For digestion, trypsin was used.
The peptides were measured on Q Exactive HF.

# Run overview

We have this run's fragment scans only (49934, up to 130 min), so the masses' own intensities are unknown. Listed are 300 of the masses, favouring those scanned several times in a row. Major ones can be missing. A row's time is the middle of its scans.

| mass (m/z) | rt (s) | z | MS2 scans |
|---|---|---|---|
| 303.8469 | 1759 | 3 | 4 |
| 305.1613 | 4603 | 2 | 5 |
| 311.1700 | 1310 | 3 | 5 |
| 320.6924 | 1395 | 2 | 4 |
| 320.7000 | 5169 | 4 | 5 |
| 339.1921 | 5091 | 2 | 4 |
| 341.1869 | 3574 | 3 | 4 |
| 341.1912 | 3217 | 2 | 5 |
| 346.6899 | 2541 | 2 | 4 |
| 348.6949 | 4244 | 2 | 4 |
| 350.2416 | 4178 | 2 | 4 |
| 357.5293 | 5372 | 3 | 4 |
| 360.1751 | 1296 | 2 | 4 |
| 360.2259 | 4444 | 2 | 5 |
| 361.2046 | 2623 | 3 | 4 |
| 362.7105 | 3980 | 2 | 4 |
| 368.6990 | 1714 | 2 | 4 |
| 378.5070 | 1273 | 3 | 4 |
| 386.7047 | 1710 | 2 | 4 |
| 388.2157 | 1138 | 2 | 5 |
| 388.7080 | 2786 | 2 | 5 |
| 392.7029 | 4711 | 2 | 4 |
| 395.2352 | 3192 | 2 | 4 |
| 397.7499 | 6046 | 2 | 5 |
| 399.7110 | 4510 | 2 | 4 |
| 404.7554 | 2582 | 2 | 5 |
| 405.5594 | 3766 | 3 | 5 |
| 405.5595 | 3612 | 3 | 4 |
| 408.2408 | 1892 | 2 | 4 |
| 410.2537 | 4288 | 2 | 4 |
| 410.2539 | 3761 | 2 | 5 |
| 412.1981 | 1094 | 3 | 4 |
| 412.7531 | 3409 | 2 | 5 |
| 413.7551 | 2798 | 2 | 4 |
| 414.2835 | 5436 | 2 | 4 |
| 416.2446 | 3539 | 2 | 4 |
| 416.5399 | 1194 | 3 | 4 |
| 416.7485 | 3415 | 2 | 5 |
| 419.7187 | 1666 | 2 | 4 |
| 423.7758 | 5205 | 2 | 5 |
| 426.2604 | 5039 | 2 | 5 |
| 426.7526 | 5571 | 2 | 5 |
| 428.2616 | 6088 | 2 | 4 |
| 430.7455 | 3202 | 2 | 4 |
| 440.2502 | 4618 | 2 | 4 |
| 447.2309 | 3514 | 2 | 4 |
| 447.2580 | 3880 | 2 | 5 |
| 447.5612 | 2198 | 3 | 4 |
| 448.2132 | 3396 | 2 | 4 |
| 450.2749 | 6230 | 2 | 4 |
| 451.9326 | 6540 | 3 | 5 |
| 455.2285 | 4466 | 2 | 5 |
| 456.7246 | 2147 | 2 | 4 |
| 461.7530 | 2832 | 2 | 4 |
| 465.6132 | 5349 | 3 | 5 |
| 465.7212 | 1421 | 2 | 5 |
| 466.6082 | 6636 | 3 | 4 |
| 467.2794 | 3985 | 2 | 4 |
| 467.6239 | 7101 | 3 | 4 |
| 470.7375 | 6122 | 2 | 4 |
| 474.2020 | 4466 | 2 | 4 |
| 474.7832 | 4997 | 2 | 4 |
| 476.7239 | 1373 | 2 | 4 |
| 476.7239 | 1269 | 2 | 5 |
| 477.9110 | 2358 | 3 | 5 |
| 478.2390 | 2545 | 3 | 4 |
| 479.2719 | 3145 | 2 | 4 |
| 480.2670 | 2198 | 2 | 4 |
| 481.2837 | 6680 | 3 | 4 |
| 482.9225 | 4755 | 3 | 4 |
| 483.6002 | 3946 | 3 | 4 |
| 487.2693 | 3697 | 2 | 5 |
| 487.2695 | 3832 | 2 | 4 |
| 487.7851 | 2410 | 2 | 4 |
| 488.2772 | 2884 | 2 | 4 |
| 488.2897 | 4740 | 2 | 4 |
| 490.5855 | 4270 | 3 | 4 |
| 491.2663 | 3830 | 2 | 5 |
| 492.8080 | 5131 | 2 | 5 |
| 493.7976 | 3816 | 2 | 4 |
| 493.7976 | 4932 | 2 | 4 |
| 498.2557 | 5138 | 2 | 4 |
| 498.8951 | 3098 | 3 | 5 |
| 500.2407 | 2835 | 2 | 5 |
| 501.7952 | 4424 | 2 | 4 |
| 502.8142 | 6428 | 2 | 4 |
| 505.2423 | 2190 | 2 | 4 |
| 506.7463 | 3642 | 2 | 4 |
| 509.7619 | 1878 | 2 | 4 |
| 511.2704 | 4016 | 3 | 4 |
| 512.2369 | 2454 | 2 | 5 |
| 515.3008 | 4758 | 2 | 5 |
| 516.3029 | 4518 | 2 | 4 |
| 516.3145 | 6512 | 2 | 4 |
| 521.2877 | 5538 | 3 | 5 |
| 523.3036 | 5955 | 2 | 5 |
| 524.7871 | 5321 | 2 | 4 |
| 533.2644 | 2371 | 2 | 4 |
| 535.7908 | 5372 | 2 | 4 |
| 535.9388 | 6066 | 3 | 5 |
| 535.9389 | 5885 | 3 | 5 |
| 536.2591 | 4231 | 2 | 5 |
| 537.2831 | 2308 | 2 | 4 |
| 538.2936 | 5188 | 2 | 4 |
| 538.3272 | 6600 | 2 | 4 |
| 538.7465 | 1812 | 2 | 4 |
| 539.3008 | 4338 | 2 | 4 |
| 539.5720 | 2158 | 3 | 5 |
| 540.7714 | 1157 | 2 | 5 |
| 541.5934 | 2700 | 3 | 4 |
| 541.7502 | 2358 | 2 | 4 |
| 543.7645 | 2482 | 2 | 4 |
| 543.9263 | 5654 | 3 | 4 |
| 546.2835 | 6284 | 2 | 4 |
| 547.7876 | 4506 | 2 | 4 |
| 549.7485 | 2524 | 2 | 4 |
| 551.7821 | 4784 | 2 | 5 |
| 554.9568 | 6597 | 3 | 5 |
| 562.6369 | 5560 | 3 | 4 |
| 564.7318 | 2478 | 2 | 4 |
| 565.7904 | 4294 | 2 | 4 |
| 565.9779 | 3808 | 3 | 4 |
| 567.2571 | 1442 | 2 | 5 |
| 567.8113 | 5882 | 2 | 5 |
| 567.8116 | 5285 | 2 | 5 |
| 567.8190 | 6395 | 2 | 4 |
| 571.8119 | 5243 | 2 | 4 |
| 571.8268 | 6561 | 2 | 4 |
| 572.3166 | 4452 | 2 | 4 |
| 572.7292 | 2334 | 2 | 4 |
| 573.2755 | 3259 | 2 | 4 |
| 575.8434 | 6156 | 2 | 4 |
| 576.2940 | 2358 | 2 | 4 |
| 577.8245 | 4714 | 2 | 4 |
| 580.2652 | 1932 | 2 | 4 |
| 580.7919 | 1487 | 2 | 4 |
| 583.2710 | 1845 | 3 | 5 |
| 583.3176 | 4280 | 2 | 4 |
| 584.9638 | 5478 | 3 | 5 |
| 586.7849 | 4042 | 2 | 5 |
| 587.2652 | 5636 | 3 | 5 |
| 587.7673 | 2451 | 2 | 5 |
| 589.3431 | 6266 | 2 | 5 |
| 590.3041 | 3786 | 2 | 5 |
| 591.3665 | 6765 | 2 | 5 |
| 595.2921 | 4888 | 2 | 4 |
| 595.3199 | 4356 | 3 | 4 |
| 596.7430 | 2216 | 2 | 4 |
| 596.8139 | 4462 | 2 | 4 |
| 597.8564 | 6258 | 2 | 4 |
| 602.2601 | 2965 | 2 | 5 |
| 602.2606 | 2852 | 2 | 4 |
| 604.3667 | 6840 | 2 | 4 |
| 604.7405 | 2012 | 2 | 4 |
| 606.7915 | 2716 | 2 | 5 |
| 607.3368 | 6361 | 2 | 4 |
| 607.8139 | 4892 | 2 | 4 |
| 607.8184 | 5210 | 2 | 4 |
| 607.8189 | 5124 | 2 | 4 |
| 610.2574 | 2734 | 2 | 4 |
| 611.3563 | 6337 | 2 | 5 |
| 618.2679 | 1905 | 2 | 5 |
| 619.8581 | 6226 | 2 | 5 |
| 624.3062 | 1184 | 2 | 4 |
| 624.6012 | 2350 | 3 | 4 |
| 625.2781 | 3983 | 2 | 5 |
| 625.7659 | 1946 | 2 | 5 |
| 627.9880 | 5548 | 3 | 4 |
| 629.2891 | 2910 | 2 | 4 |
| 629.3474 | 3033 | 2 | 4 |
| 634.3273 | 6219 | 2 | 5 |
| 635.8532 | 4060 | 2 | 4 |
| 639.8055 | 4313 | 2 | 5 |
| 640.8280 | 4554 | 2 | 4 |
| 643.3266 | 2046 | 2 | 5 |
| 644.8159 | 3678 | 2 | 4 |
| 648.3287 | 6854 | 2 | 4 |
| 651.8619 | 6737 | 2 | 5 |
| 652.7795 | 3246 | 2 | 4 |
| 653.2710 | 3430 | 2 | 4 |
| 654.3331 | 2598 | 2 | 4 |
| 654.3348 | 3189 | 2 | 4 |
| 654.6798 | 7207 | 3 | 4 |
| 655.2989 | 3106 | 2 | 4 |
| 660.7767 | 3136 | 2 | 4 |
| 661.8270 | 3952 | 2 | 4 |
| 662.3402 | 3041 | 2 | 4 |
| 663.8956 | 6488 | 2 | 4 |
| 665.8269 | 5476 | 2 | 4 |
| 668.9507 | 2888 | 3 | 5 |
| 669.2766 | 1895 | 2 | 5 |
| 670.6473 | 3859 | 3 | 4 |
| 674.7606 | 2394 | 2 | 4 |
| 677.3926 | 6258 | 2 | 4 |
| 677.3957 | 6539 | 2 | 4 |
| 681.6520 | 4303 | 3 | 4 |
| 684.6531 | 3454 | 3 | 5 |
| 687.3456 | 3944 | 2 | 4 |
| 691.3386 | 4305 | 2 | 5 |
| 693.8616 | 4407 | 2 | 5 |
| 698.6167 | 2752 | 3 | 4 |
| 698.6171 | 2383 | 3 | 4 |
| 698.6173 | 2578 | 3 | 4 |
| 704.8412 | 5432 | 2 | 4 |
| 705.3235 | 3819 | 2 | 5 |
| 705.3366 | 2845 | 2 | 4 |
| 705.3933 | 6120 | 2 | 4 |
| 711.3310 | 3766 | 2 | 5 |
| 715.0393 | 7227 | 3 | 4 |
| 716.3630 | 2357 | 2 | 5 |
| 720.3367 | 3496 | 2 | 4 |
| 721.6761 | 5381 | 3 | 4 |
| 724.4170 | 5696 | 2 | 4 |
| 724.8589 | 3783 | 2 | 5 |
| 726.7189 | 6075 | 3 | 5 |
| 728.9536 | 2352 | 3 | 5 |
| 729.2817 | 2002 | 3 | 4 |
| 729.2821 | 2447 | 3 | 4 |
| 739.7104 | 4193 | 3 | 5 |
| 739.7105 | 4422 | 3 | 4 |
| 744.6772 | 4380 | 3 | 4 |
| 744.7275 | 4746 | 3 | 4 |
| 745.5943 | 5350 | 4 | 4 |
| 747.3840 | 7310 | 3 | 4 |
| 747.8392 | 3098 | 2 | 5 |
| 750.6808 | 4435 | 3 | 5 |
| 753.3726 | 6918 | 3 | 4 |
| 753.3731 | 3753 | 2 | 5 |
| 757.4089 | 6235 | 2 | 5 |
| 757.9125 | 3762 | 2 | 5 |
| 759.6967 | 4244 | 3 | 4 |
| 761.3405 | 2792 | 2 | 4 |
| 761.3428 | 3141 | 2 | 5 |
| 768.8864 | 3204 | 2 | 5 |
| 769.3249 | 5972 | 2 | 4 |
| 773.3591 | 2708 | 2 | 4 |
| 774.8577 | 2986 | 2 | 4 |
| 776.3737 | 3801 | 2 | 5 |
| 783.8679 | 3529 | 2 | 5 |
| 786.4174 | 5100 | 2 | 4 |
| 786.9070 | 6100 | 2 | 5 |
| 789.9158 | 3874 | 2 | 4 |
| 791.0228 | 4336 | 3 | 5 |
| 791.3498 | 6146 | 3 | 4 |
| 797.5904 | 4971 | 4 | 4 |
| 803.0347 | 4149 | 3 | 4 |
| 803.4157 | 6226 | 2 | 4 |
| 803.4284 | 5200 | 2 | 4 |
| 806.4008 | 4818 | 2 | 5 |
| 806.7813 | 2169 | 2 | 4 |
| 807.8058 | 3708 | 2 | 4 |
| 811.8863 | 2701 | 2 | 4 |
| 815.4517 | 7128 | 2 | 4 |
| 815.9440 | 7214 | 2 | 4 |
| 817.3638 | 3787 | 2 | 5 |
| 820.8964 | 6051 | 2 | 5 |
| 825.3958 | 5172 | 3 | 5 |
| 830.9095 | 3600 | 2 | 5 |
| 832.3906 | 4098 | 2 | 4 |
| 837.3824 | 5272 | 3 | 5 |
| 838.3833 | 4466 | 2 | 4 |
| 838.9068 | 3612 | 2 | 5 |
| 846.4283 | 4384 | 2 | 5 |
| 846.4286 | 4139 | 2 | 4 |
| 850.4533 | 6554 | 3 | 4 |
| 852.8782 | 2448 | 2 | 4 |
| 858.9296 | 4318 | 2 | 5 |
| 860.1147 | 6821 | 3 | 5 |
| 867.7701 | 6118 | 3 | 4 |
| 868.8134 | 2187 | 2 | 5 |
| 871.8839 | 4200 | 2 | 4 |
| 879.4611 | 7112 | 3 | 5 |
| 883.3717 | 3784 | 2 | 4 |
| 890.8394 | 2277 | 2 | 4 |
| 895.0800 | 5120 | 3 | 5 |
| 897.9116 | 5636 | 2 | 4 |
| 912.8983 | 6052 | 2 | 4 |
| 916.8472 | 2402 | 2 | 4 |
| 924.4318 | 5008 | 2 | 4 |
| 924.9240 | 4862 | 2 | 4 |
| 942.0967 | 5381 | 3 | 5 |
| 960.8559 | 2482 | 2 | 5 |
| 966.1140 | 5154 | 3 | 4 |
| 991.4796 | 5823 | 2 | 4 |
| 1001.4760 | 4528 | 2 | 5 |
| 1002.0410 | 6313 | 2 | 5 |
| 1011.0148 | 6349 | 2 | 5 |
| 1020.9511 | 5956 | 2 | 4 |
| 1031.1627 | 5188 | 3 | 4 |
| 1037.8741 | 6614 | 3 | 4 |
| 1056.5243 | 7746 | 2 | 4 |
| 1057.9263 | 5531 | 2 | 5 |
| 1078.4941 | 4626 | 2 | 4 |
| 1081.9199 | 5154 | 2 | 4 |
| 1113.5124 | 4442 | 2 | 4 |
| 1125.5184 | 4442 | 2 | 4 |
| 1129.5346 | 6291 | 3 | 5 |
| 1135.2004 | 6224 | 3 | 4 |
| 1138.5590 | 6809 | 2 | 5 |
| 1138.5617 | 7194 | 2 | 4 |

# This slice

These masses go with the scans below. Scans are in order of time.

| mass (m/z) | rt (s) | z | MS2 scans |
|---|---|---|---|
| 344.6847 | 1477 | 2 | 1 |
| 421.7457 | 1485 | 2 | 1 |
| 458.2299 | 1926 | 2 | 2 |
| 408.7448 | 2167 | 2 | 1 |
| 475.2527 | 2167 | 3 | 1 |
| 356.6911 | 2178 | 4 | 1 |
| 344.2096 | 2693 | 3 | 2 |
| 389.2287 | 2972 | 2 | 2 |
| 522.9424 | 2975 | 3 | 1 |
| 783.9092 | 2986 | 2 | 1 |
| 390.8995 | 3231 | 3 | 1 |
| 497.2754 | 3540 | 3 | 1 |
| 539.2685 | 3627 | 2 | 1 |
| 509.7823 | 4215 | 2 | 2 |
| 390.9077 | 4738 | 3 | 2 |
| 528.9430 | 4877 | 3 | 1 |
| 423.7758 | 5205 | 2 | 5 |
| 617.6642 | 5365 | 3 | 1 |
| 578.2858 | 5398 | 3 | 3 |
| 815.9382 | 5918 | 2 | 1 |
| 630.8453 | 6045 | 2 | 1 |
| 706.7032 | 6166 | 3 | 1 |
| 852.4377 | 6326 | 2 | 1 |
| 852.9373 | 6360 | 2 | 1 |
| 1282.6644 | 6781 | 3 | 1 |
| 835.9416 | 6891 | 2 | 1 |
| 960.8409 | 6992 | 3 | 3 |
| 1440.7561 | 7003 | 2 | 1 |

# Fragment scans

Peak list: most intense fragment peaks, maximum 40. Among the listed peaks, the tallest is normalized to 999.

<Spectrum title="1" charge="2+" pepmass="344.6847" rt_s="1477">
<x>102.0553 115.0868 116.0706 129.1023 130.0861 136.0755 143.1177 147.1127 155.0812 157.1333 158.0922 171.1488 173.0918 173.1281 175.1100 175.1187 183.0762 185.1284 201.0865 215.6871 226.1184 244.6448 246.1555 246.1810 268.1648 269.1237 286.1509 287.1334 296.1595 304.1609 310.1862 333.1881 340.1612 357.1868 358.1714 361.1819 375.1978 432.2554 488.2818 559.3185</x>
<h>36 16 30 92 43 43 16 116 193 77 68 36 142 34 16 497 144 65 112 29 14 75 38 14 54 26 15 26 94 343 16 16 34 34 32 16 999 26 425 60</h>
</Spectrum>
Fragment annotation: no ion series assigned
Best hit: not identified

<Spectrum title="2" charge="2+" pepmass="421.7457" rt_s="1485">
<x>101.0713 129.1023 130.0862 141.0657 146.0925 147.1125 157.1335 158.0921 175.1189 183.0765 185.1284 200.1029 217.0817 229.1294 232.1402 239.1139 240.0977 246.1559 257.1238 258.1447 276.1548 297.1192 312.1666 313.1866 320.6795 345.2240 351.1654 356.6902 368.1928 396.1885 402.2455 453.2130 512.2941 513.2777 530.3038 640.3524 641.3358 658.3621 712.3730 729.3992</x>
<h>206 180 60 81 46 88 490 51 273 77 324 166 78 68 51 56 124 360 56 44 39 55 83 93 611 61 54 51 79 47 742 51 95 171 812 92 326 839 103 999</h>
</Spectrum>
Fragment annotation:
| m/z | ion |
|---|---|
| 175.12 | y(1) +R |
| 246.16 | y(2) +A |
| 345.22 | y(3) +V |
| 402.25 | y(4) +G |
| 530.30 | y(5) +Q |
| 658.36 | y(6) +Q |
| 729.40 | y(7) +A |
| 185.13 | b(2) +IA |
| 313.19 | b(3) +Q |
| 158.09 | y(1)-NH3 |
| 229.13 | y(2)-NH3 |
| 513.28 | y(5)-NH3 |
| 641.34 | y(6)-NH3 |
| 712.37 | y(7)-NH3 |
| 356.69 | y(7)-NH3++ |
| 157.13 | a(2) |
| 200.10 | AQ internal |
| 257.12 | QQ internal |
| 101.07 | immonium Q |
Best hit: IAQQGVAR (fairly confident)

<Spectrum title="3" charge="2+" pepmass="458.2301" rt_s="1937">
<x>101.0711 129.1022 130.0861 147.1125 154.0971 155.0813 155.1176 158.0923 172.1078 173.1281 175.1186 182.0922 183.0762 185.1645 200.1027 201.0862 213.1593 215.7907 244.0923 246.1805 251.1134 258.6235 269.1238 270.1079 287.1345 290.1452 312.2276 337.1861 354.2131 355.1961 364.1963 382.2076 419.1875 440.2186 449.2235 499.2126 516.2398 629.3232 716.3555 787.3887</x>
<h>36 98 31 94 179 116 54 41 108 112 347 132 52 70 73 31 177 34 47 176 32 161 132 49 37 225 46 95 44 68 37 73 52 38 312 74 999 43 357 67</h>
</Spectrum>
Fragment annotation:
| m/z | ion |
|---|---|
| 175.12 | y(1) +R |
| 290.15 | y(2) +N(+0.98) |
| 419.19 | y(3) +E |
| 516.24 | y(4) +P |
| 258.62 | y(4)++ |
| 629.32 | y(5) +I |
| 716.36 | y(6) +S |
| 787.39 | y(7) +A |
| 200.10 | b(2) +QA |
| 287.13 | b(3) +S |
| 158.09 | y(1)-NH3 |
| 499.21 | y(4)-NH3 |
| 182.09 | b(2)-H2O |
| 183.08 | b(2)-NH3 |
| 269.12 | b(3)-H2O |
| 270.11 | b(3)-NH3 |
| 382.21 | b(4)-H2O |
| 101.07 | a(1) |
| 172.11 | a(2) |
| 449.22 | precursor-H2O++ |
Best hit: QASIPEN(+0.98)R (confident)

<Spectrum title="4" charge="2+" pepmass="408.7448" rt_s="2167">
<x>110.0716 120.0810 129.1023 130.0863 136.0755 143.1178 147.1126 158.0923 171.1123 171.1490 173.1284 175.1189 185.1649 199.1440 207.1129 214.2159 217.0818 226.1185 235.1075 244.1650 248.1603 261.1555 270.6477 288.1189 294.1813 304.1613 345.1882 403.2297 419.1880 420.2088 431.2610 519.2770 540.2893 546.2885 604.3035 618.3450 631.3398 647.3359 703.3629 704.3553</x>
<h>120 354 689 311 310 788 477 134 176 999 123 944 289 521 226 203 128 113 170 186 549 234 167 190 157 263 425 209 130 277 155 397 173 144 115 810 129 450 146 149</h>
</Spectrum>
Fragment annotation:
| m/z | ion |
|---|---|
| 147.11 | y(1) +K |
| 248.16 | y(2) +T |
| 420.21 | y(4) +GD |
| 519.28 | y(5) +V |
| 618.35 | y(6) +V |
| 199.14 | b(2) +VV |
| 129.10 | y(1)-H2O |
| 130.09 | y(1)-NH3 |
| 171.15 | a(2) |
Best hit: VVVVGDTK (confident)

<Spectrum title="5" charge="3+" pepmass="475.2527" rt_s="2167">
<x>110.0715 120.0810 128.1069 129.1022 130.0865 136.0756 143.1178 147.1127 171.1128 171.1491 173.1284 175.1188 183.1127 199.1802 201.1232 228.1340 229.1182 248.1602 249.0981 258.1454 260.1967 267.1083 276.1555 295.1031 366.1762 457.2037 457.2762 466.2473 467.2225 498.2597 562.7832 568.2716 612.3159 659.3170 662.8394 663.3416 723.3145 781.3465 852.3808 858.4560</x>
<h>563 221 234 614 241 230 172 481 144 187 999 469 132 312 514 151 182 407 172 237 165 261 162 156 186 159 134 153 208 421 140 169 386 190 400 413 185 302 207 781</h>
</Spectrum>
Fragment annotation:
| m/z | ion |
|---|---|
| 147.11 | y(1) +K |
| 276.16 | y(2) +E |
| 858.46 | y(7) |
| 498.26 | y(8)++ +H |
| 562.78 | y(9)++ +E |
| 612.32 | y(10)++ +V |
| 662.84 | y(11)++ +T |
| 201.12 | b(2) +VT |
| 663.34 | b(6) |
| 129.10 | y(1)-H2O |
| 130.09 | y(1)-NH3 |
| 258.15 | y(2)-H2O |
| 183.11 | b(2)-H2O |
| 173.13 | a(2) |
| 229.12 | VE internal |
| 249.10 | EH-H2O internal |
| 267.11 | EH internal |
| 366.18 | VEH internal |
| 467.22 | TVEH internal |
| 110.07 | immonium H |
Best hit: VTVEHPDKLEEK (confident)

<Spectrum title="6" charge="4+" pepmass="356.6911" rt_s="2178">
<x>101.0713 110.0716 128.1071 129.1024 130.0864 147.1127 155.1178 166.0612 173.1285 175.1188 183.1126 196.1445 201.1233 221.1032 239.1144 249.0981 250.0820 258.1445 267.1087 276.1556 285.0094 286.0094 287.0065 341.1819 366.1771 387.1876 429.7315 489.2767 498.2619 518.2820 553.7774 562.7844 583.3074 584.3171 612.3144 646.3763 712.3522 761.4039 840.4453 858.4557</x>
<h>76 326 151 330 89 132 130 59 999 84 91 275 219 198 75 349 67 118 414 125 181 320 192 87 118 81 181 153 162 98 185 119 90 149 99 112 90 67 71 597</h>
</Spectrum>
The same neutral mass as scan 5, in a different charge state and at about the same time. Shared peaks include that scan's b(2), y(1), y(2), y(7), y(8)++, y(9)++ and y(10)++.
Fragment annotation:
| m/z | ion |
|---|---|
| 147.11 | y(1) +K |
| 276.16 | y(2) +E |
| 518.28 | y(4) +LE |
| 646.38 | y(5) +K |
| 761.40 | y(6) +D |
| 858.46 | y(7) +P |
| 429.73 | y(7)++ |
| 498.26 | y(8)++ +H |
| 562.78 | y(9)++ +E |
| 612.31 | y(10)++ +V |
| 201.12 | b(2) +VT |
| 129.10 | y(1)-H2O |
| 130.09 | y(1)-NH3 |
| 258.14 | y(2)-H2O |
| 387.19 | y(3)-H2O |
| 840.45 | y(7)-H2O |
| 553.78 | y(9)-H2O++ |
| 183.11 | b(2)-H2O |
| 173.13 | a(2) |
| 239.11 | EH-CO internal |
| 249.10 | EH-H2O internal |
| 267.11 | EH internal |
| 341.18 | PDK internal |
| 366.18 | VEH internal |
| 583.31 | PDKLE internal |
| 712.35 | PDKLEE internal |
| 110.07 | immonium H |
Best hit: VTVEHPDKLEEK (confident)

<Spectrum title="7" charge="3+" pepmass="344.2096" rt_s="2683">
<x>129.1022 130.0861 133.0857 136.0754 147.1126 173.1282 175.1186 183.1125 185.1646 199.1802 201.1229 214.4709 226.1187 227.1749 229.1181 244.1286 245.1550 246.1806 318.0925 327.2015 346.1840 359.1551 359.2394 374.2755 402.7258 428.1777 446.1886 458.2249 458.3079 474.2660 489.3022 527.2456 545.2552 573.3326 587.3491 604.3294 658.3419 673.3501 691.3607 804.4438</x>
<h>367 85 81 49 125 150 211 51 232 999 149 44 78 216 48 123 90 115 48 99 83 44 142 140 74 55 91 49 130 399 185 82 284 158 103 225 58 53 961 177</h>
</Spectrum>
Fragment annotation:
| m/z | ion |
|---|---|
| 147.11 | y(1) +K |
| 246.18 | y(2) +V |
| 374.28 | y(3) +K |
| 489.30 | y(4) +D |
| 245.16 | y(4)++ |
| 604.33 | y(5) +D |
| 691.36 | y(6) +S |
| 346.18 | y(6)++ |
| 804.44 | y(7) +L |
| 402.73 | y(7)++ |
| 227.17 | b(2) +II |
| 129.10 | y(1)-H2O |
| 130.09 | y(1)-NH3 |
| 673.35 | y(6)-H2O |
| 199.18 | a(2) |
| 173.13 | LS-CO internal |
| 183.11 | LS-H2O internal |
| 201.12 | LS internal |
| 244.13 | DK internal |
| 318.09 | SDD internal |
| 359.16 | DDK internal |
| 446.19 | SDDK internal |
| 458.22 | DDKV internal |
Best hit: IILSDDKVK (confident)

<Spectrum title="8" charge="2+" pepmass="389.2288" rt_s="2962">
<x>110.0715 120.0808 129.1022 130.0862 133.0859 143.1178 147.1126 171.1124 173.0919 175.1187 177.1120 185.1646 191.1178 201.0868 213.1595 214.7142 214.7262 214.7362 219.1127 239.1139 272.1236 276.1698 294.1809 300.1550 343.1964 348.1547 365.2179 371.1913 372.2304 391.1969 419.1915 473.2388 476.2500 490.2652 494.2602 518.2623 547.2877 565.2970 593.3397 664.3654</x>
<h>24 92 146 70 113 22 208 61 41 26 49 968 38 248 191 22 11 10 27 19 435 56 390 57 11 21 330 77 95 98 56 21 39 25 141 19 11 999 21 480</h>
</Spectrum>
Fragment annotation:
| m/z | ion |
|---|---|
| 147.11 | y(1) +K |
| 294.18 | y(2) +F |
| 365.22 | y(3) +A |
| 494.26 | y(4) +E |
| 565.30 | y(5) +A |
| 664.37 | y(6) +V |
| 213.16 | b(2) +IV |
| 129.10 | y(1)-H2O |
| 130.09 | y(1)-NH3 |
| 276.17 | y(2)-H2O |
| 476.25 | y(4)-H2O |
| 547.29 | y(5)-H2O |
| 185.16 | a(2) |
| 143.12 | VA-CO internal |
| 171.11 | VA internal |
| 173.09 | AE-CO internal |
| 191.12 | AF-CO internal |
| 201.09 | AE internal |
| 219.11 | AF internal |
| 272.12 | AEA internal |
| 300.16 | VAE internal |
| 348.15 | EAF internal |
| 371.19 | VAEA internal |
| 419.19 | AEAF internal |
| 120.08 | immonium F |
Best hit: IVAEAFK (confident)

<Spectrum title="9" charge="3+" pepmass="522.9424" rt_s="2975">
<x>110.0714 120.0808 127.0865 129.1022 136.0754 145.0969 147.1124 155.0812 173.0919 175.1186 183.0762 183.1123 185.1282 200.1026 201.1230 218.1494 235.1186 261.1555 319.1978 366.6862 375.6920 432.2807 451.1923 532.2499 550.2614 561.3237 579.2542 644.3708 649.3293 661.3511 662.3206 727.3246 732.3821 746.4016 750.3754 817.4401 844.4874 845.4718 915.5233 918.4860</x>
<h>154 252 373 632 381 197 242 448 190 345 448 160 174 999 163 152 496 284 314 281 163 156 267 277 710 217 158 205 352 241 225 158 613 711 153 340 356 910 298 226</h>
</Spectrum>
Fragment annotation:
| m/z | ion |
|---|---|
| 147.11 | y(1) +K |
| 218.15 | y(2) +A |
| 319.20 | y(3) +T |
| 432.28 | y(4) +I |
| 561.32 | y(5) +E |
| 746.40 | y(7) +GQ |
| 817.44 | y(8) +A |
| 918.49 | y(9) +T |
| 235.12 | b(2) +HP |
| 451.19 | b(4) +SE |
| 550.26 | b(5) +V |
| 649.33 | b(6) +V |
| 750.38 | b(7) +T |
| 375.69 | b(7)++ |
| 129.10 | y(1)-H2O |
| 201.12 | y(2)-NH3 |
| 532.25 | b(5)-H2O |
| 366.69 | b(7)-H2O++ |
| 145.10 | TA-CO internal |
| 155.08 | TA-H2O internal |
| 173.09 | TA internal |
| 110.07 | immonium H |
Best hit: HPSEVVTAGQEITAK (confident)

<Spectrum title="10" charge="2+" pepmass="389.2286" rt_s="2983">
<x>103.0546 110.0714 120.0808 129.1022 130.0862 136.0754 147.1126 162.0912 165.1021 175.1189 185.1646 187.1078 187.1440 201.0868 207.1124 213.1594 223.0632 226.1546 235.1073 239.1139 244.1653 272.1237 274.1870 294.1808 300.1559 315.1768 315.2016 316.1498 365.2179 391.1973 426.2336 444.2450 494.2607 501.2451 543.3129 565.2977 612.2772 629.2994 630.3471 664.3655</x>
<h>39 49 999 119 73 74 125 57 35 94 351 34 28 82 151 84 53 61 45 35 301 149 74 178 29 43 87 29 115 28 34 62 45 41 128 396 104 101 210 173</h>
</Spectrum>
The same precursor as scan 8 and at about the same time. Recurring here: that scan's b(2), y(1), y(2), y(3), y(4), y(5) and y(6).
Fragment annotation:
| m/z | ion |
|---|---|
| 147.11 | y(1) +K |
| 294.18 | y(2) +F |
| 365.22 | y(3) +A |
| 494.26 | y(4) +E |
| 565.30 | y(5) +A |
| 664.37 | y(6) +V |
| 213.16 | b(2) +IV |
| 129.10 | y(1)-H2O |
| 130.09 | y(1)-NH3 |
| 185.16 | a(2) |
| 201.09 | AE internal |
| 272.12 | AEA internal |
| 300.16 | VAE internal |
| 120.08 | immonium F |
Best hit: IVAEAFK (fairly confident)
Probable second peptide in the scan: FSVEAPK (2+), giving b(2) 235.11, y(2) 244.17, y(3) 315.20, y(4) 444.25, y(5) 543.31, y(6) 630.35

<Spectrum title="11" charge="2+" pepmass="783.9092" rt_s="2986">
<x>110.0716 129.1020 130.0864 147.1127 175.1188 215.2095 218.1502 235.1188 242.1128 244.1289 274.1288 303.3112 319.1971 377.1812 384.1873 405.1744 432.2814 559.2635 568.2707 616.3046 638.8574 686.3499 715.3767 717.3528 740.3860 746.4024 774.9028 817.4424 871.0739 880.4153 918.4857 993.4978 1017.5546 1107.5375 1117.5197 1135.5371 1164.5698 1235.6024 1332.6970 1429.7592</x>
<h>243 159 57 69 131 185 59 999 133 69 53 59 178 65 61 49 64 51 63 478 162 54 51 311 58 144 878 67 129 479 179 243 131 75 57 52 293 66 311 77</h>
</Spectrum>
Same neutral mass as scan 9, at another charge and at about the same time. The peaks in common include scan 9's b(2), y(1), y(2), y(3), y(4), y(7), y(8) and y(9).
Fragment annotation:
| m/z | ion |
|---|---|
| 147.11 | y(1) +K |
| 218.15 | y(2) +A |
| 319.20 | y(3) +T |
| 432.28 | y(4) +I |
| 746.40 | y(7) +GQE |
| 817.44 | y(8) +A |
| 918.49 | y(9) +T |
| 1017.55 | y(10) +V |
| 1332.70 | y(13) +SEV |
| 1429.76 | y(14) +P |
| 715.38 | y(14)++ |
| 235.12 | b(2) +HP |
| 1135.54 | b(11) |
| 568.27 | b(11)++ |
| 129.10 | y(1)-H2O |
| 130.09 | y(1)-NH3 |
| 1117.52 | b(11)-H2O |
| 559.26 | b(11)-H2O++ |
| 616.30 | b(12)-NH3++ |
| 1107.54 | a(11) |
| 774.90 | precursor-H2O++ |
| 110.07 | immonium H |
Best hit: HPSEVVTAGQEITAK (confident)

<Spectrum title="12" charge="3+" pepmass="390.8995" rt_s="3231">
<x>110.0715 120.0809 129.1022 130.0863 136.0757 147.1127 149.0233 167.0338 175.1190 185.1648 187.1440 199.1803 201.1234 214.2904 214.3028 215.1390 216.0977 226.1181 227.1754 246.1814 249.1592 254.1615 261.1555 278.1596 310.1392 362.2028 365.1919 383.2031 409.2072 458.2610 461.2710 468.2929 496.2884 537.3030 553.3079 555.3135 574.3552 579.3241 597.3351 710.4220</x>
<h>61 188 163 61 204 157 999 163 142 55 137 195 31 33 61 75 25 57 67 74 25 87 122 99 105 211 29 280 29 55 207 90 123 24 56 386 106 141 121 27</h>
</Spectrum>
Fragment annotation:
| m/z | ion |
|---|---|
| 147.11 | y(1) +K |
| 261.16 | y(2) +N |
| 362.20 | y(3) +T |
| 461.27 | y(4) +V |
| 574.36 | y(5) +L |
| 254.16 | b(2) +RP |
| 383.20 | b(3) +E |
| 496.29 | b(4) +I |
| 597.34 | b(5) +T |
| 710.42 | b(6) +L |
| 129.10 | y(1)-H2O |
| 130.09 | y(1)-NH3 |
| 365.19 | b(3)-H2O |
| 579.32 | b(5)-H2O |
| 468.29 | a(4) |
Best hit: RPEITLVTNK (confident)

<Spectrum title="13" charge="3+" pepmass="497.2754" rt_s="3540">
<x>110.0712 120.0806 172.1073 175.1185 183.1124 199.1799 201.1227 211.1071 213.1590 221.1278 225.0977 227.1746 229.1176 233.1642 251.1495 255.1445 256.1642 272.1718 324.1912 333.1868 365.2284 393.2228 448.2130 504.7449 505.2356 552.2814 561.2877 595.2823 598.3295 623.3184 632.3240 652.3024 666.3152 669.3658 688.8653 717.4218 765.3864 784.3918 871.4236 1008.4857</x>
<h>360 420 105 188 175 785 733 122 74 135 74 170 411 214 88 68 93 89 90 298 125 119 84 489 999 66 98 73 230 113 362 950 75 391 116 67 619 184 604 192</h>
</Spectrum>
Fragment annotation:
| m/z | ion |
|---|---|
| 175.12 | y(1) +R |
| 272.17 | y(2) +P |
| 598.33 | y(5) +PQT |
| 669.37 | y(6) +A |
| 784.39 | y(7) +D |
| 871.42 | y(8) +S |
| 1008.49 | y(9) +H |
| 504.74 | y(9)++ |
| 561.29 | y(10)++ +L |
| 632.32 | y(12)++ +AA |
| 688.87 | y(13)++ +L |
| 227.17 | b(2) +LL |
| 255.14 | y(2)-NH3 |
| 552.28 | y(10)-H2O++ |
| 623.32 | y(12)-H2O++ |
| 199.18 | a(2) |
| 225.10 | HS internal |
| 251.15 | LH internal |
| 256.16 | LAA internal |
| 393.22 | AALH internal |
| 110.07 | immonium H |
Best hit: LLAALHSDAPQTPR (confident)

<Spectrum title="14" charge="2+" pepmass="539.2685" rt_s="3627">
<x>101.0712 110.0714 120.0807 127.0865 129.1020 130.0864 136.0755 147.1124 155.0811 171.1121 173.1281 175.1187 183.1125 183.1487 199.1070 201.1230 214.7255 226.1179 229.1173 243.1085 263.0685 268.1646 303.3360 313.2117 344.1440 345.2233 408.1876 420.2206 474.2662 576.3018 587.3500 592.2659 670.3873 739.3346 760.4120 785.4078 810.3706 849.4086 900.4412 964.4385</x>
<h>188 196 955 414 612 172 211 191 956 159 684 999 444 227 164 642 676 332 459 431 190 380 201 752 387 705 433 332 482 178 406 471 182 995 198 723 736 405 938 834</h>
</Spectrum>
Fragment annotation:
| m/z | ion |
|---|---|
| 175.12 | y(1) +R |
| 345.22 | y(3) +GL |
| 474.27 | y(4) +E |
| 587.35 | y(5) +I |
| 849.41 | y(7) +DM(+15.99) |
| 964.44 | y(8) +D |
| 229.12 | b(2) +ID |
| 344.14 | b(3) +D |
| 670.39 | y(6)-CH4SO |
| 785.41 | y(7)-CH4SO |
| 900.44 | y(8)-CH4SO |
| 201.12 | a(2) |
Best hit: IDDM(+15.99)IEGLR (confident)

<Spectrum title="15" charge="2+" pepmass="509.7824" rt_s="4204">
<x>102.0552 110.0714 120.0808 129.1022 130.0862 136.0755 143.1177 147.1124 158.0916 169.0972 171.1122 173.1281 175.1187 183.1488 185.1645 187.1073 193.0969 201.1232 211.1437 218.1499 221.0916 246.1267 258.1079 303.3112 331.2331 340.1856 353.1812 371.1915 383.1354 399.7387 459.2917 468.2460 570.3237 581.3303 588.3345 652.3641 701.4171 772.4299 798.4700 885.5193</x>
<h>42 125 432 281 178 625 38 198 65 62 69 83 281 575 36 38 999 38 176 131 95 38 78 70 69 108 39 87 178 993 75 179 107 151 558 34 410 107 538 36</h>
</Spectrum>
Fragment annotation:
| m/z | ion |
|---|---|
| 147.11 | y(1) +K |
| 218.15 | y(2) +A |
| 331.23 | y(3) +L |
| 459.29 | y(4) +Q |
| 588.33 | y(5) +E |
| 701.42 | y(6) +I |
| 798.47 | y(7) +P |
| 399.74 | y(7)++ |
| 221.09 | b(2) +GY |
| 129.10 | y(1)-H2O |
| 130.09 | y(1)-NH3 |
| 201.12 | y(2)-NH3 |
| 570.32 | y(5)-H2O |
| 193.10 | a(2) |
| 183.15 | PI-CO internal |
| 211.14 | PI internal |
| 258.11 | EQ internal |
| 340.19 | PIE internal |
| 353.18 | IEQ-H2O internal |
| 371.19 | IEQ internal |
| 468.25 | PIEQ internal |
| 581.33 | PIEQL internal |
| 652.36 | PIEQLA internal |
| 102.06 | immonium E |
| 136.08 | immonium Y |
Best hit: GYPIEQLAK (confident)

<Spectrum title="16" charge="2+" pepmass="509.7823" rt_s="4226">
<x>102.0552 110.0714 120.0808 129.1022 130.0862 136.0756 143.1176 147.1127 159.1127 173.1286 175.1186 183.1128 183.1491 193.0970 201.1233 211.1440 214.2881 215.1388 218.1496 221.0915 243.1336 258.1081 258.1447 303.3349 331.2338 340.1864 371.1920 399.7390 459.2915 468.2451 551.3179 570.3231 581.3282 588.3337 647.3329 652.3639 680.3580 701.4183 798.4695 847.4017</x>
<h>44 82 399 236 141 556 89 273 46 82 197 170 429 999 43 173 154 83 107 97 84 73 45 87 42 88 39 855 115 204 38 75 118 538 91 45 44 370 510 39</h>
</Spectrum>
The same precursor as scan 15 and at about the same time. Recurring here: that scan's y(1), y(2), y(3), y(4), y(5), y(6), y(7) and y(7)++.
Fragment annotation:
| m/z | ion |
|---|---|
| 147.11 | y(1) +K |
| 218.15 | y(2) +A |
| 331.23 | y(3) +L |
| 459.29 | y(4) +Q |
| 588.33 | y(5) +E |
| 701.42 | y(6) +I |
| 798.47 | y(7) +P |
| 399.74 | y(7)++ |
| 221.09 | b(2) +GY |
| 129.10 | y(1)-H2O |
| 130.09 | y(1)-NH3 |
| 201.12 | y(2)-NH3 |
| 570.32 | y(5)-H2O |
| 193.10 | a(2) |
| 183.15 | PI-CO internal |
| 211.14 | PI internal |
| 215.14 | IE-CO internal |
| 243.13 | IE internal |
| 258.11 | EQ internal |
| 340.19 | PIE internal |
| 371.19 | IEQ internal |
| 468.25 | PIEQ internal |
| 581.33 | PIEQL internal |
| 652.36 | PIEQLA internal |
| 102.06 | immonium E |
| 136.08 | immonium Y |
Best hit: GYPIEQLAK (confident)

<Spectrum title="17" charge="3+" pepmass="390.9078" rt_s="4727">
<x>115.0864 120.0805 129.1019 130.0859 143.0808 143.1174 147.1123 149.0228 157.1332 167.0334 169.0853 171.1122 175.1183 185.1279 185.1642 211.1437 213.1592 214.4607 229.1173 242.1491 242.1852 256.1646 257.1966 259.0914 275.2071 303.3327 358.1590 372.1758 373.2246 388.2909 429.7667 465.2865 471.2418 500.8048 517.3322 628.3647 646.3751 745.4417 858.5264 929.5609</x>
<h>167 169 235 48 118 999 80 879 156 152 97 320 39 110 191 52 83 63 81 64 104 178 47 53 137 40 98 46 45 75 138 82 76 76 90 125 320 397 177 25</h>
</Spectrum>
Fragment annotation:
| m/z | ion |
|---|---|
| 147.11 | y(1) +K |
| 275.21 | y(2) +K |
| 388.29 | y(3) +L |
| 517.33 | y(4) +E |
| 646.38 | y(5) +E |
| 745.44 | y(6) +V |
| 373.22 | y(6)++ |
| 858.53 | y(7) +L |
| 429.77 | y(7)++ |
| 929.56 | y(8) +A |
| 465.29 | y(8)++ |
| 500.80 | y(9)++ +A |
| 171.11 | b(2) +AV |
| 242.15 | b(3) +A |
| 129.10 | y(1)-H2O |
| 130.09 | y(1)-NH3 |
| 257.20 | y(2)-H2O |
| 628.36 | y(5)-H2O |
| 143.12 | a(2) |
| 115.09 | AA-CO internal |
| 143.08 | AA internal |
| 157.13 | AL-CO internal |
| 185.13 | AL internal |
| 185.16 | LV-CO internal |
| 213.16 | LV internal |
| 229.12 | VE internal |
| 242.19 | LK internal |
| 256.16 | AAL internal |
| 259.09 | EE internal |
| 358.16 | VEE internal |
| 372.18 | EEL internal |
| 471.24 | LVEE internal |
Best hit: AVAALVEELKK (confident)

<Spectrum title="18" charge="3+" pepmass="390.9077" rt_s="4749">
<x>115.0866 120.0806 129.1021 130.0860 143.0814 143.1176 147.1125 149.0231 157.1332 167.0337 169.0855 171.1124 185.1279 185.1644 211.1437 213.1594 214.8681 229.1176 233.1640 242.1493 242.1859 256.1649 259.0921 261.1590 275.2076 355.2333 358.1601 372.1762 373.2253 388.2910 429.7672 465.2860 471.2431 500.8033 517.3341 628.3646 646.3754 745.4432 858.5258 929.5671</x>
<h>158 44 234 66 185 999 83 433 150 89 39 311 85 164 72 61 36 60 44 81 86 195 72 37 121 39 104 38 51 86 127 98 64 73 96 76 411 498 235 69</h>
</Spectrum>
Same precursor as scan 17 and at about the same time. Shared peaks include that scan's y(5), y(6), y(6)++, y(7), y(7)++, y(8), y(8)++ and y(9)++.
Fragment annotation:
| m/z | ion |
|---|---|
| 147.11 | y(1) +K |
| 275.21 | y(2) +K |
| 388.29 | y(3) +L |
| 517.33 | y(4) +E |
| 646.38 | y(5) +E |
| 745.44 | y(6) +V |
| 373.23 | y(6)++ |
| 858.53 | y(7) +L |
| 429.77 | y(7)++ |
| 929.57 | y(8) +A |
| 465.29 | y(8)++ |
| 500.80 | y(9)++ +A |
| 171.11 | b(2) +AV |
| 242.15 | b(3) +A |
| 129.10 | y(1)-H2O |
| 130.09 | y(1)-NH3 |
| 628.36 | y(5)-H2O |
| 143.12 | a(2) |
| 115.09 | AA-CO internal |
| 143.08 | AA internal |
| 157.13 | AL-CO internal |
| 185.13 | AL internal |
| 185.16 | LV-CO internal |
| 213.16 | LV internal |
| 229.12 | VE internal |
| 242.19 | LK internal |
| 256.16 | AAL internal |
| 259.09 | EE internal |
| 355.23 | VAAL internal |
| 358.16 | VEE internal |
| 372.18 | EEL internal |
| 471.24 | LVEE internal |
Best hit: AVAALVEELKK (confident)

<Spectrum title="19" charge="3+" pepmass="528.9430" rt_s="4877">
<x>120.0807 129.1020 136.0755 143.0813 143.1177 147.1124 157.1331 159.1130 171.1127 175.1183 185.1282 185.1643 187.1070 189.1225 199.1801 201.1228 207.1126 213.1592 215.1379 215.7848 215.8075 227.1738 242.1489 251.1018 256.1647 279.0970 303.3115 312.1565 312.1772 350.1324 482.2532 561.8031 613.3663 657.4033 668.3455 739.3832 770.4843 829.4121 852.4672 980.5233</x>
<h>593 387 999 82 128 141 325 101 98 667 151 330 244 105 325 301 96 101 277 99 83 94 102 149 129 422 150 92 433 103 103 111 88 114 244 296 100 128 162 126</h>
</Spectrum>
Fragment annotation:
| m/z | ion |
|---|---|
| 175.12 | y(1) +R |
| 312.18 | y(2) +H |
| 668.35 | y(5) +LQD |
| 739.38 | y(6) +A |
| 852.47 | y(7) +L |
| 980.52 | y(8) +Q |
| 561.80 | y(10)++ +AA |
| 279.10 | b(2) +YD |
| 350.13 | b(3) +A |
| 482.25 | y(8)-NH3++ |
| 829.41 | b(8)-NH3 |
| 251.10 | a(2) |
| 143.08 | AA internal |
| 157.13 | AI-CO internal |
| 185.13 | AI internal |
| 242.15 | QL internal |
| 256.16 | AIA internal |
| 136.08 | immonium Y |
Best hit: YDAIAAQLALQDHR (confident)

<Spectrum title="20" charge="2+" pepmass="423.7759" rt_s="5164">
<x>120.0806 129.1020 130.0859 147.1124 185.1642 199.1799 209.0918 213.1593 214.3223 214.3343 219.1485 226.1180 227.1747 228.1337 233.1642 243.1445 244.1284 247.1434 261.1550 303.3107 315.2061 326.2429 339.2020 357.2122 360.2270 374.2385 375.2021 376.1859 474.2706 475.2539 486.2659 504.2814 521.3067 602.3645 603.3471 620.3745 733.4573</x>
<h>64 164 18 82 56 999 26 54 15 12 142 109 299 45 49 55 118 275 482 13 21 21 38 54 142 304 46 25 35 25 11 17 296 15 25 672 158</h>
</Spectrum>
Fragment annotation: no ion series assigned
Best hit: no confident match

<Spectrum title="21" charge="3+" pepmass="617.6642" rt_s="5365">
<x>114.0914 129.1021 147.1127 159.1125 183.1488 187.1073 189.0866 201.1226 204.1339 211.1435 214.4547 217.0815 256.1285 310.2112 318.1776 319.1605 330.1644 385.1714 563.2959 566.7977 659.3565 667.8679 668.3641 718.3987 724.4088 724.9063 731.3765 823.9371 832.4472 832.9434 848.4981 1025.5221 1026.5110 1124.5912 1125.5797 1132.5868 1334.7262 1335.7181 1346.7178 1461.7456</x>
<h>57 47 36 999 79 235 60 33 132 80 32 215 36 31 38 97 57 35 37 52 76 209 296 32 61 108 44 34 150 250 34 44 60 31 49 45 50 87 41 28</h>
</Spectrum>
Fragment annotation:
| m/z | ion |
|---|---|
| 147.11 | y(1) +K |
| 204.13 | y(2) +G |
| 319.16 | y(3) +N(+0.98) |
| 1026.51 | y(8) |
| 1125.58 | y(9) +V |
| 563.30 | y(9)++ |
| 1335.72 | y(11) +PI |
| 668.36 | y(11)++ |
| 724.91 | y(12)++ +L |
| 832.94 | y(14)++ +SE |
| 187.11 | b(2) +SV |
| 129.10 | y(1)-H2O |
| 659.36 | y(11)-H2O++ |
| 823.94 | y(14)-H2O++ |
| 256.13 | b(3)-H2O |
| 385.17 | b(4)-H2O |
| 159.11 | a(2) |
| 183.15 | LP-CO internal |
| 189.09 | SE-CO internal |
| 211.14 | LP internal |
| 217.08 | SE internal |
| 310.21 | PIV internal |
| 330.16 | SEL internal |
| 718.40 | PIVHRD internal |
Best hit: SVSELPIVHRDWLN(+0.98)GK (fairly confident)

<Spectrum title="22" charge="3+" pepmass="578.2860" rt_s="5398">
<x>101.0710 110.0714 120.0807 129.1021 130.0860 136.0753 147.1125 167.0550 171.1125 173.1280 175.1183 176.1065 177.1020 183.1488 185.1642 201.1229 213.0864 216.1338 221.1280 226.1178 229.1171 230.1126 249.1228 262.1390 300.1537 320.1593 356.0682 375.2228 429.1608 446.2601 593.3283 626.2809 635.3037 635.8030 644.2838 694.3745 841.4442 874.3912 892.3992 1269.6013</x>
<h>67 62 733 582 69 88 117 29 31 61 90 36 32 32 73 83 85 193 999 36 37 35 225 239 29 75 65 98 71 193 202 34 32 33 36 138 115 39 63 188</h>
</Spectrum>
Fragment annotation:
| m/z | ion |
|---|---|
| 147.11 | y(1) +K |
| 262.14 | y(2) +D |
| 375.22 | y(3) +I |
| 446.26 | y(4) +A |
| 593.33 | y(5) +F |
| 694.37 | y(6) +T |
| 841.44 | y(7) +F |
| 1269.60 | y(11) |
| 635.30 | y(11)++ |
| 249.12 | b(2) +TF |
| 892.40 | b(8) |
| 129.10 | y(1)-H2O |
| 130.09 | y(1)-NH3 |
| 874.39 | b(8)-H2O |
| 221.13 | a(2) |
| 201.12 | ID-CO internal |
| 213.09 | PD internal |
| 216.13 | SK internal |
| 229.12 | ID internal |
| 300.15 | AID internal |
| 320.16 | TFA internal |
| 429.16 | PDSE internal |
| 120.08 | immonium F |
| 635.80 | y(11)++ isotope |
Best hit: TFSKPDSEFTFAIDK (confident)

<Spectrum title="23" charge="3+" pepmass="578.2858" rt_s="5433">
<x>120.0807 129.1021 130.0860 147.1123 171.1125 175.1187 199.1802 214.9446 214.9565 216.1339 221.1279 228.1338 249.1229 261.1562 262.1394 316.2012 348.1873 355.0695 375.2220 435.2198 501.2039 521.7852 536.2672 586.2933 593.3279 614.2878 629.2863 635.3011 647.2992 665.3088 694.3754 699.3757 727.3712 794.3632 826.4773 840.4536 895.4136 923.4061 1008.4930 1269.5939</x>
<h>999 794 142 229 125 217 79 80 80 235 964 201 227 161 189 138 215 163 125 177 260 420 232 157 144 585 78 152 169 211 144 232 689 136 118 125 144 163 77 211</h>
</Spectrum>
Same precursor as scan 22. Shared peaks include scan 22's b(2), y(1), y(2), y(3), y(5), y(6), y(11) and y(11)++.
Fragment annotation:
| m/z | ion |
|---|---|
| 147.11 | y(1) +K |
| 262.14 | y(2) +D |
| 375.22 | y(3) +I |
| 593.33 | y(5) +FA |
| 694.38 | y(6) +T |
| 1269.59 | y(11) |
| 635.30 | y(11)++ |
| 249.12 | b(2) +TF |
| 129.10 | y(1)-H2O |
| 130.09 | y(1)-NH3 |
| 221.13 | a(2) |
| 120.08 | immonium F |
Best hit: TFSKPDSEFTFAIDK (confident)

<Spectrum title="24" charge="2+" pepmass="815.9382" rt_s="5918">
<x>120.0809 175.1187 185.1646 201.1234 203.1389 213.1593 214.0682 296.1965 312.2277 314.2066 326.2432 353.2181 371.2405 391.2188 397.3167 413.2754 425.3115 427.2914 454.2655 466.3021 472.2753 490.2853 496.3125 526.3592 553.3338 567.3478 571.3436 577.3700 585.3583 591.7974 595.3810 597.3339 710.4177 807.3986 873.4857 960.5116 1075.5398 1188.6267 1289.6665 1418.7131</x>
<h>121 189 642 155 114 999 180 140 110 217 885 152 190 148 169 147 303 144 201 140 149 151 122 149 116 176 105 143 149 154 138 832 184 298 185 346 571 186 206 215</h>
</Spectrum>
Fragment annotation: no ion series assigned
Best hit: none found

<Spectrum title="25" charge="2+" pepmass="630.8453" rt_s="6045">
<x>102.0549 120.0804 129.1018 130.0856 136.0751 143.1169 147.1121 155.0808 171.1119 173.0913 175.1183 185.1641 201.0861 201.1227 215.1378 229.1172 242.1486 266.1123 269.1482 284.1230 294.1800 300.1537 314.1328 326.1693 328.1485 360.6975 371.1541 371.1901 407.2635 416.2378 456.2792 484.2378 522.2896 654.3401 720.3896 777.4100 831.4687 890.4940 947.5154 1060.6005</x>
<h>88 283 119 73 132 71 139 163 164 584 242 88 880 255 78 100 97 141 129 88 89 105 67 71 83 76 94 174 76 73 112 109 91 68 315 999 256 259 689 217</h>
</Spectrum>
Fragment annotation:
| m/z | ion |
|---|---|
| 147.11 | y(1) +K |
| 294.18 | y(2) +F |
| 407.26 | y(3) +L |
| 522.29 | y(4) +D |
| 720.39 | y(6) +PT |
| 360.70 | y(6)++ |
| 777.41 | y(7) +G |
| 890.49 | y(8) +L |
| 947.52 | y(9) +G |
| 1060.60 | y(10) +L |
| 201.09 | b(2) +AE |
| 371.19 | b(4) +LG |
| 129.10 | y(1)-H2O |
| 130.09 | y(1)-NH3 |
| 173.09 | a(2) |
| 143.12 | LG-CO internal |
| 155.08 | GP internal |
| 171.11 | LG internal |
| 201.12 | DL-CO internal |
| 229.12 | DL internal |
| 300.15 | ELG internal |
| 314.13 | PTD internal |
| 371.15 | GPTD internal |
| 102.05 | immonium E |
| 120.08 | immonium F |
Best hit: AELGLGPTDLFK (confident)

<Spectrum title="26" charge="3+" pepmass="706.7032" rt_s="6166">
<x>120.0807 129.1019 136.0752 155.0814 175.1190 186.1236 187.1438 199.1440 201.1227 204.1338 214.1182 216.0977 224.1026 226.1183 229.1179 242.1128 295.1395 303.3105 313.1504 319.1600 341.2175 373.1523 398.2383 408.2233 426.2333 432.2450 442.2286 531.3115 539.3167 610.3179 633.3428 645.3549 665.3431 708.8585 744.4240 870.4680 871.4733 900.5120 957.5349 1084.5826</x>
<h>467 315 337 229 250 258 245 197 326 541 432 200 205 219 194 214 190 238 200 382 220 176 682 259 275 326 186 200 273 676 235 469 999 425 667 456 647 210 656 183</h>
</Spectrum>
Fragment annotation:
| m/z | ion |
|---|---|
| 204.13 | y(2) +GK |
| 319.16 | y(3) +D |
| 432.25 | y(4) +L |
| 531.31 | y(5) +V |
| 645.35 | y(6) +N |
| 744.42 | y(7) +V |
| 900.51 | y(9) +GV |
| 957.53 | y(10) +G |
| 665.34 | y(14)++ |
| 708.86 | y(15)++ +S |
| 155.08 | b(2) +GP |
| 242.11 | b(3) +S |
| 313.15 | b(4) +A |
| 426.23 | b(5) +L |
| 539.32 | b(6) +L |
| 129.10 | y(1)-H2O |
| 186.12 | y(2)-H2O |
| 633.34 | y(14)-CH4SO++ |
| 224.10 | b(3)-H2O |
| 295.14 | b(4)-H2O |
| 408.22 | b(5)-H2O |
| 214.12 | a(3) |
| 199.14 | VV internal |
| 201.12 | LD-CO internal |
| 226.12 | PGA internal |
| 229.12 | LD internal |
| 373.15 | PGAM(+15.99) internal |
| 136.08 | immonium Y |
Best hit: GPSALLYSPGAM(+15.99)GGVVNVLDGK (confident)
Probable second peptide in the scan: VDLNVFLPDGPPK (2+), giving y(3) 341.22, y(4) 398.24, b(4) 442.23, y(6) 610.32, y(8) 870.47

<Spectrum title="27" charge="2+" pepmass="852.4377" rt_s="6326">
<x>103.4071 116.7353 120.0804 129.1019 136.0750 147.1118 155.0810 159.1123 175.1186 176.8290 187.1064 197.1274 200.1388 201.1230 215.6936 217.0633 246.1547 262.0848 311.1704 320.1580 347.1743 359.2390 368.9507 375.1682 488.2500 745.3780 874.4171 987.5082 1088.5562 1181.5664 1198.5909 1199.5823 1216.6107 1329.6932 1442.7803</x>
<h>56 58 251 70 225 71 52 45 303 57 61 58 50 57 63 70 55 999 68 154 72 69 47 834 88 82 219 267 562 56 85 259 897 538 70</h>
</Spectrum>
Fragment annotation:
| m/z | ion |
|---|---|
| 175.12 | y(1) +R |
| 246.15 | y(2) +A |
| 359.24 | y(3) +I |
| 745.38 | y(6) +QEE |
| 874.42 | y(7) +E |
| 987.51 | y(8) +L |
| 1088.56 | y(9) +T |
| 1329.69 | y(11) +IQ |
| 1442.78 | y(12) +L |
| 262.08 | b(2) +M(+15.99)N |
| 375.17 | b(3) +L |
| 488.25 | b(4) +I |
| 311.17 | b(3)-CH4SO |
| 347.17 | a(3) |
Best hit: M(+15.99)NLIQTLEQEEIAR (confident)

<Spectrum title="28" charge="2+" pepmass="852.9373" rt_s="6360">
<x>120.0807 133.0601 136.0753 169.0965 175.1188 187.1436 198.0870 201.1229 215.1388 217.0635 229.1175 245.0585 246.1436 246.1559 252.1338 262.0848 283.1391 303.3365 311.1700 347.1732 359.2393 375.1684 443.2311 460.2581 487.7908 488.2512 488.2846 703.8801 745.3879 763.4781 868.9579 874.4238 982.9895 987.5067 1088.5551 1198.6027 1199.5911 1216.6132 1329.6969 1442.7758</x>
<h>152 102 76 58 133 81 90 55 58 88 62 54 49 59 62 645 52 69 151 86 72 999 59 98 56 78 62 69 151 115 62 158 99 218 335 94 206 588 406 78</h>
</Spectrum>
Fragment annotation:
| m/z | ion |
|---|---|
| 175.12 | y(1) +R |
| 246.16 | y(2) +A |
| 359.24 | y(3) +I |
| 488.28 | y(4) +E |
| 745.39 | y(6) +QE |
| 874.42 | y(7) +E |
| 987.51 | y(8) +L |
| 1088.56 | y(9) +T |
| 1216.61 | y(10) +Q |
| 1329.70 | y(11) +I |
| 1442.78 | y(12) +L |
| 262.08 | b(2) +M(+15.99)N |
| 375.17 | b(3) +L |
| 488.25 | b(4) +I |
| 1198.60 | y(10)-H2O |
| 1199.59 | y(10)-NH3 |
| 198.09 | b(2)-CH4SO |
| 245.06 | b(2)-NH3 |
| 311.17 | b(3)-CH4SO |
| 347.17 | a(3) |
| 460.26 | a(4) |
| 187.14 | TL-CO internal |
| 215.14 | TL internal |
Best hit: M(+15.99)NLIQTLEQEEIAR isolated at M+1 (confident)

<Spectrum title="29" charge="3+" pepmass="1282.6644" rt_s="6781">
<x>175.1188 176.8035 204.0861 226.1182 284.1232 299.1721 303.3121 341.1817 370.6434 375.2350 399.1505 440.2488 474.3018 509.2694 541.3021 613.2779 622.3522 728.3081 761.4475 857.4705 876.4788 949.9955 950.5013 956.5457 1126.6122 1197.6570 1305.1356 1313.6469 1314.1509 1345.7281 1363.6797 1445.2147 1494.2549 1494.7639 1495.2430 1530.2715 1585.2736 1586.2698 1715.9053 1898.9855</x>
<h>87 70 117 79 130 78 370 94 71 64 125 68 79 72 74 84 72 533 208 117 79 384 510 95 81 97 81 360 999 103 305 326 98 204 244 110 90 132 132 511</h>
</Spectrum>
Fragment annotation:
| m/z | ion |
|---|---|
| 175.12 | y(1) +R |
| 375.24 | y(3) +LS |
| 474.30 | y(4) +V |
| 761.45 | y(7) +STV |
| 876.48 | y(8) +D |
| 1126.61 | y(10) +HL |
| 1197.66 | y(11) +A |
| 1898.99 | y(18) |
| 950.00 | y(18)++ |
| 1313.65 | y(25)++ |
| 1494.25 | y(28)++ +VYV |
| 857.47 | b(9) |
| 956.55 | b(10) +V |
| 1305.14 | y(25)-NH3++ |
| 1585.27 | y(30)-NH3++ |
| 226.12 | b(3)-H2O |
| 440.25 | b(5)-H2O |
| 284.12 | PAD internal |
| 299.17 | QAV internal |
| 399.15 | PADD internal |
| 613.28 | PADDLT internal |
| 950.50 | y(18)++ isotope |
| 1314.15 | y(25)++ isotope |
| 1494.76 | y(28)++ isotope |
Best hit: VGSITSIQAVYVPADDLTDPSPATTFAHLDSTVVLSR isolated at M+2 (fairly confident)

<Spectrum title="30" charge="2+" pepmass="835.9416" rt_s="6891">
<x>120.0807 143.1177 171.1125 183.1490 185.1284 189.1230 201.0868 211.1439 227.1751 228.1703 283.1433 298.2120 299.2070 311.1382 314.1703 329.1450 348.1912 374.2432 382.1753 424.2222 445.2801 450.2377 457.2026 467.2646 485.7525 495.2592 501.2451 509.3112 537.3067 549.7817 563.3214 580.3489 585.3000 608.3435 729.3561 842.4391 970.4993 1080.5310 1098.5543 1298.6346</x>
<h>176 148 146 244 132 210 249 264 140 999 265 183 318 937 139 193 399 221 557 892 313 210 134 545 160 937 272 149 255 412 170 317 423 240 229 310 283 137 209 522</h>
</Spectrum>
Fragment annotation:
| m/z | ion |
|---|---|
| 189.12 | y(2) +VA |
| 501.25 | b(6) |
| 729.36 | b(8) +DI |
| 842.44 | b(9) +L |
| 970.50 | b(10) +Q |
| 1098.55 | b(11) +Q |
| 1298.63 | b(13) +AE |
| 171.11 | y(2)-H2O |
| 120.08 | immonium F |
Best hit: AFGPGADILQQAELAVA (fairly confident)

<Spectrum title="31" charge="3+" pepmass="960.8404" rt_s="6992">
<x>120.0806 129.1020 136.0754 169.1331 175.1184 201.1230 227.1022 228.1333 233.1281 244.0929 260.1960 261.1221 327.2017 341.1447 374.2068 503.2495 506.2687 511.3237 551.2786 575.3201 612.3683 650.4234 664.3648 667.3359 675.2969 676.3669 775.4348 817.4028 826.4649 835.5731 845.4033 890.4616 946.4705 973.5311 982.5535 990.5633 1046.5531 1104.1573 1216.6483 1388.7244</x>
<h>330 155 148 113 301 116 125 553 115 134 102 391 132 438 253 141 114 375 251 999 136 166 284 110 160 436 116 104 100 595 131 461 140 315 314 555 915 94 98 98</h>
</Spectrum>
Fragment annotation:
| m/z | ion |
|---|---|
| 260.20 | y(2) +LK |
| 575.32 | y(5) +PAM(+15.99) |
| 676.37 | y(6) +T |
| 775.43 | y(7) +V |
| 890.46 | y(8) +D |
| 1046.55 | y(10) +GV |
| 1216.65 | y(12) +GI |
| 228.13 | b(2) +LN |
| 327.20 | b(3) +V |
| 667.34 | b(6) +PEN |
| 990.56 | b(9) +PII |
| 129.10 | y(1)-H2O |
| 511.32 | y(5)-CH4SO |
| 612.37 | y(6)-CH4SO |
| 826.46 | y(8)-CH4SO |
| 982.55 | y(10)-CH4SO |
| 973.53 | b(9)-NH3 |
| 201.12 | VT internal |
| 227.10 | PE internal |
| 233.13 | PY-CO internal |
| 244.09 | EN internal |
| 261.12 | PY internal |
| 341.14 | PEN internal |
| 374.21 | IPY internal |
| 503.25 | PYIE internal |
| 551.28 | PENPI internal |
| 664.36 | PENPII internal |
| 675.30 | PYIEGD internal |
| 136.08 | immonium Y |
Best hit: LNVPENPIIPYIEGDGIGVDVTPAM(+15.99)LK (fairly confident)

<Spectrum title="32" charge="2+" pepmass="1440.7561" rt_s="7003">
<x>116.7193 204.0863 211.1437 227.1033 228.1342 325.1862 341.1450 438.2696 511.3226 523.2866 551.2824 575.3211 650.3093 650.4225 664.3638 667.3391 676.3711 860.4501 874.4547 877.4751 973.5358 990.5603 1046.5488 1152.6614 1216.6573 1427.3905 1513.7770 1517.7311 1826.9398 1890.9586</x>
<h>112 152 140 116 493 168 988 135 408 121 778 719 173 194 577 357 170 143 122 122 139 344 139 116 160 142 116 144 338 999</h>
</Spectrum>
The same neutral mass as scan 31, at another charge and at about the same time. Recurring here: scan 31's b(2), b(6), b(9), y(5), y(6), y(10) and y(12).
Fragment annotation:
| m/z | ion |
|---|---|
| 575.32 | y(5) |
| 676.37 | y(6) +T |
| 1046.55 | y(10) |
| 1216.66 | y(12) +GI |
| 1890.96 | y(18) |
| 228.13 | b(2) +LN |
| 667.34 | b(6) |
| 877.48 | b(8) +PI |
| 990.56 | b(9) +I |
| 511.32 | y(5)-CH4SO |
| 1152.66 | y(12)-CH4SO |
| 1826.94 | y(18)-CH4SO |
| 650.31 | b(6)-NH3 |
| 860.45 | b(8)-NH3 |
| 973.54 | b(9)-NH3 |
| 211.14 | PI internal |
| 227.10 | PE internal |
| 325.19 | NPI internal |
| 341.15 | PEN internal |
| 438.27 | NPII internal |
| 551.28 | PENPI internal |
| 664.36 | PENPII internal |
Best hit: LNVPENPIIPYIEGDGIGVDVTPAM(+15.99)LK (fairly confident)

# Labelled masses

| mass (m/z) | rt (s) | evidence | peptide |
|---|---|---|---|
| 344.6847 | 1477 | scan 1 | unlabelled |
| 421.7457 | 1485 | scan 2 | IAQQGVAR |
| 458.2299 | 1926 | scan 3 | QASIPEN(+0.98)R |
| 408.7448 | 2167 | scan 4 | VVVVGDTK |
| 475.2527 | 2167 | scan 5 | VTVEHPDKLEEK |
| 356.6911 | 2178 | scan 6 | VTVEHPDKLEEK |
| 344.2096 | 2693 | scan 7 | IILSDDKVK |
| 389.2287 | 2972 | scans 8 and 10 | IVAEAFK |
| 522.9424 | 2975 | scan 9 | HPSEVVTAGQEITAK |
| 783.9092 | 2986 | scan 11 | HPSEVVTAGQEITAK |
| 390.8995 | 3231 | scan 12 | RPEITLVTNK |
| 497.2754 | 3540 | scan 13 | LLAALHSDAPQTPR |
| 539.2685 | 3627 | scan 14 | IDDM(+15.99)IEGLR |
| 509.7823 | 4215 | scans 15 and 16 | GYPIEQLAK |
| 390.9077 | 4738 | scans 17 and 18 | AVAALVEELKK |
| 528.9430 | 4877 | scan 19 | YDAIAAQLALQDHR |
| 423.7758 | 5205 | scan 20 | unlabelled |
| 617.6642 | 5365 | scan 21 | SVSELPIVHRDWLN(+0.98)GK |
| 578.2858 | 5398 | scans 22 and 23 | TFSKPDSEFTFAIDK |
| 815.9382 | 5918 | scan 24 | unlabelled |
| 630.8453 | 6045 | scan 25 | AELGLGPTDLFK |
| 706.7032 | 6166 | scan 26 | GPSALLYSPGAM(+15.99)GGVVNVLDGK |
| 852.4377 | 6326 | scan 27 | M(+15.99)NLIQTLEQEEIAR |
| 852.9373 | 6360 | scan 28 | M(+15.99)NLIQTLEQEEIAR isolated at M+1 |
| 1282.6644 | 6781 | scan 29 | VGSITSIQAVYVPADDLTDPSPATTFAHLDSTVVLSR isolated at M+2 |
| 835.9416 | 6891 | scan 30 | AFGPGADILQQAELAVA |
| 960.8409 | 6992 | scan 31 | LNVPENPIIPYIEGDGIGVDVTPAM(+15.99)LK |
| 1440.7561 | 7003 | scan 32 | LNVPENPIIPYIEGDGIGVDVTPAM(+15.99)LK |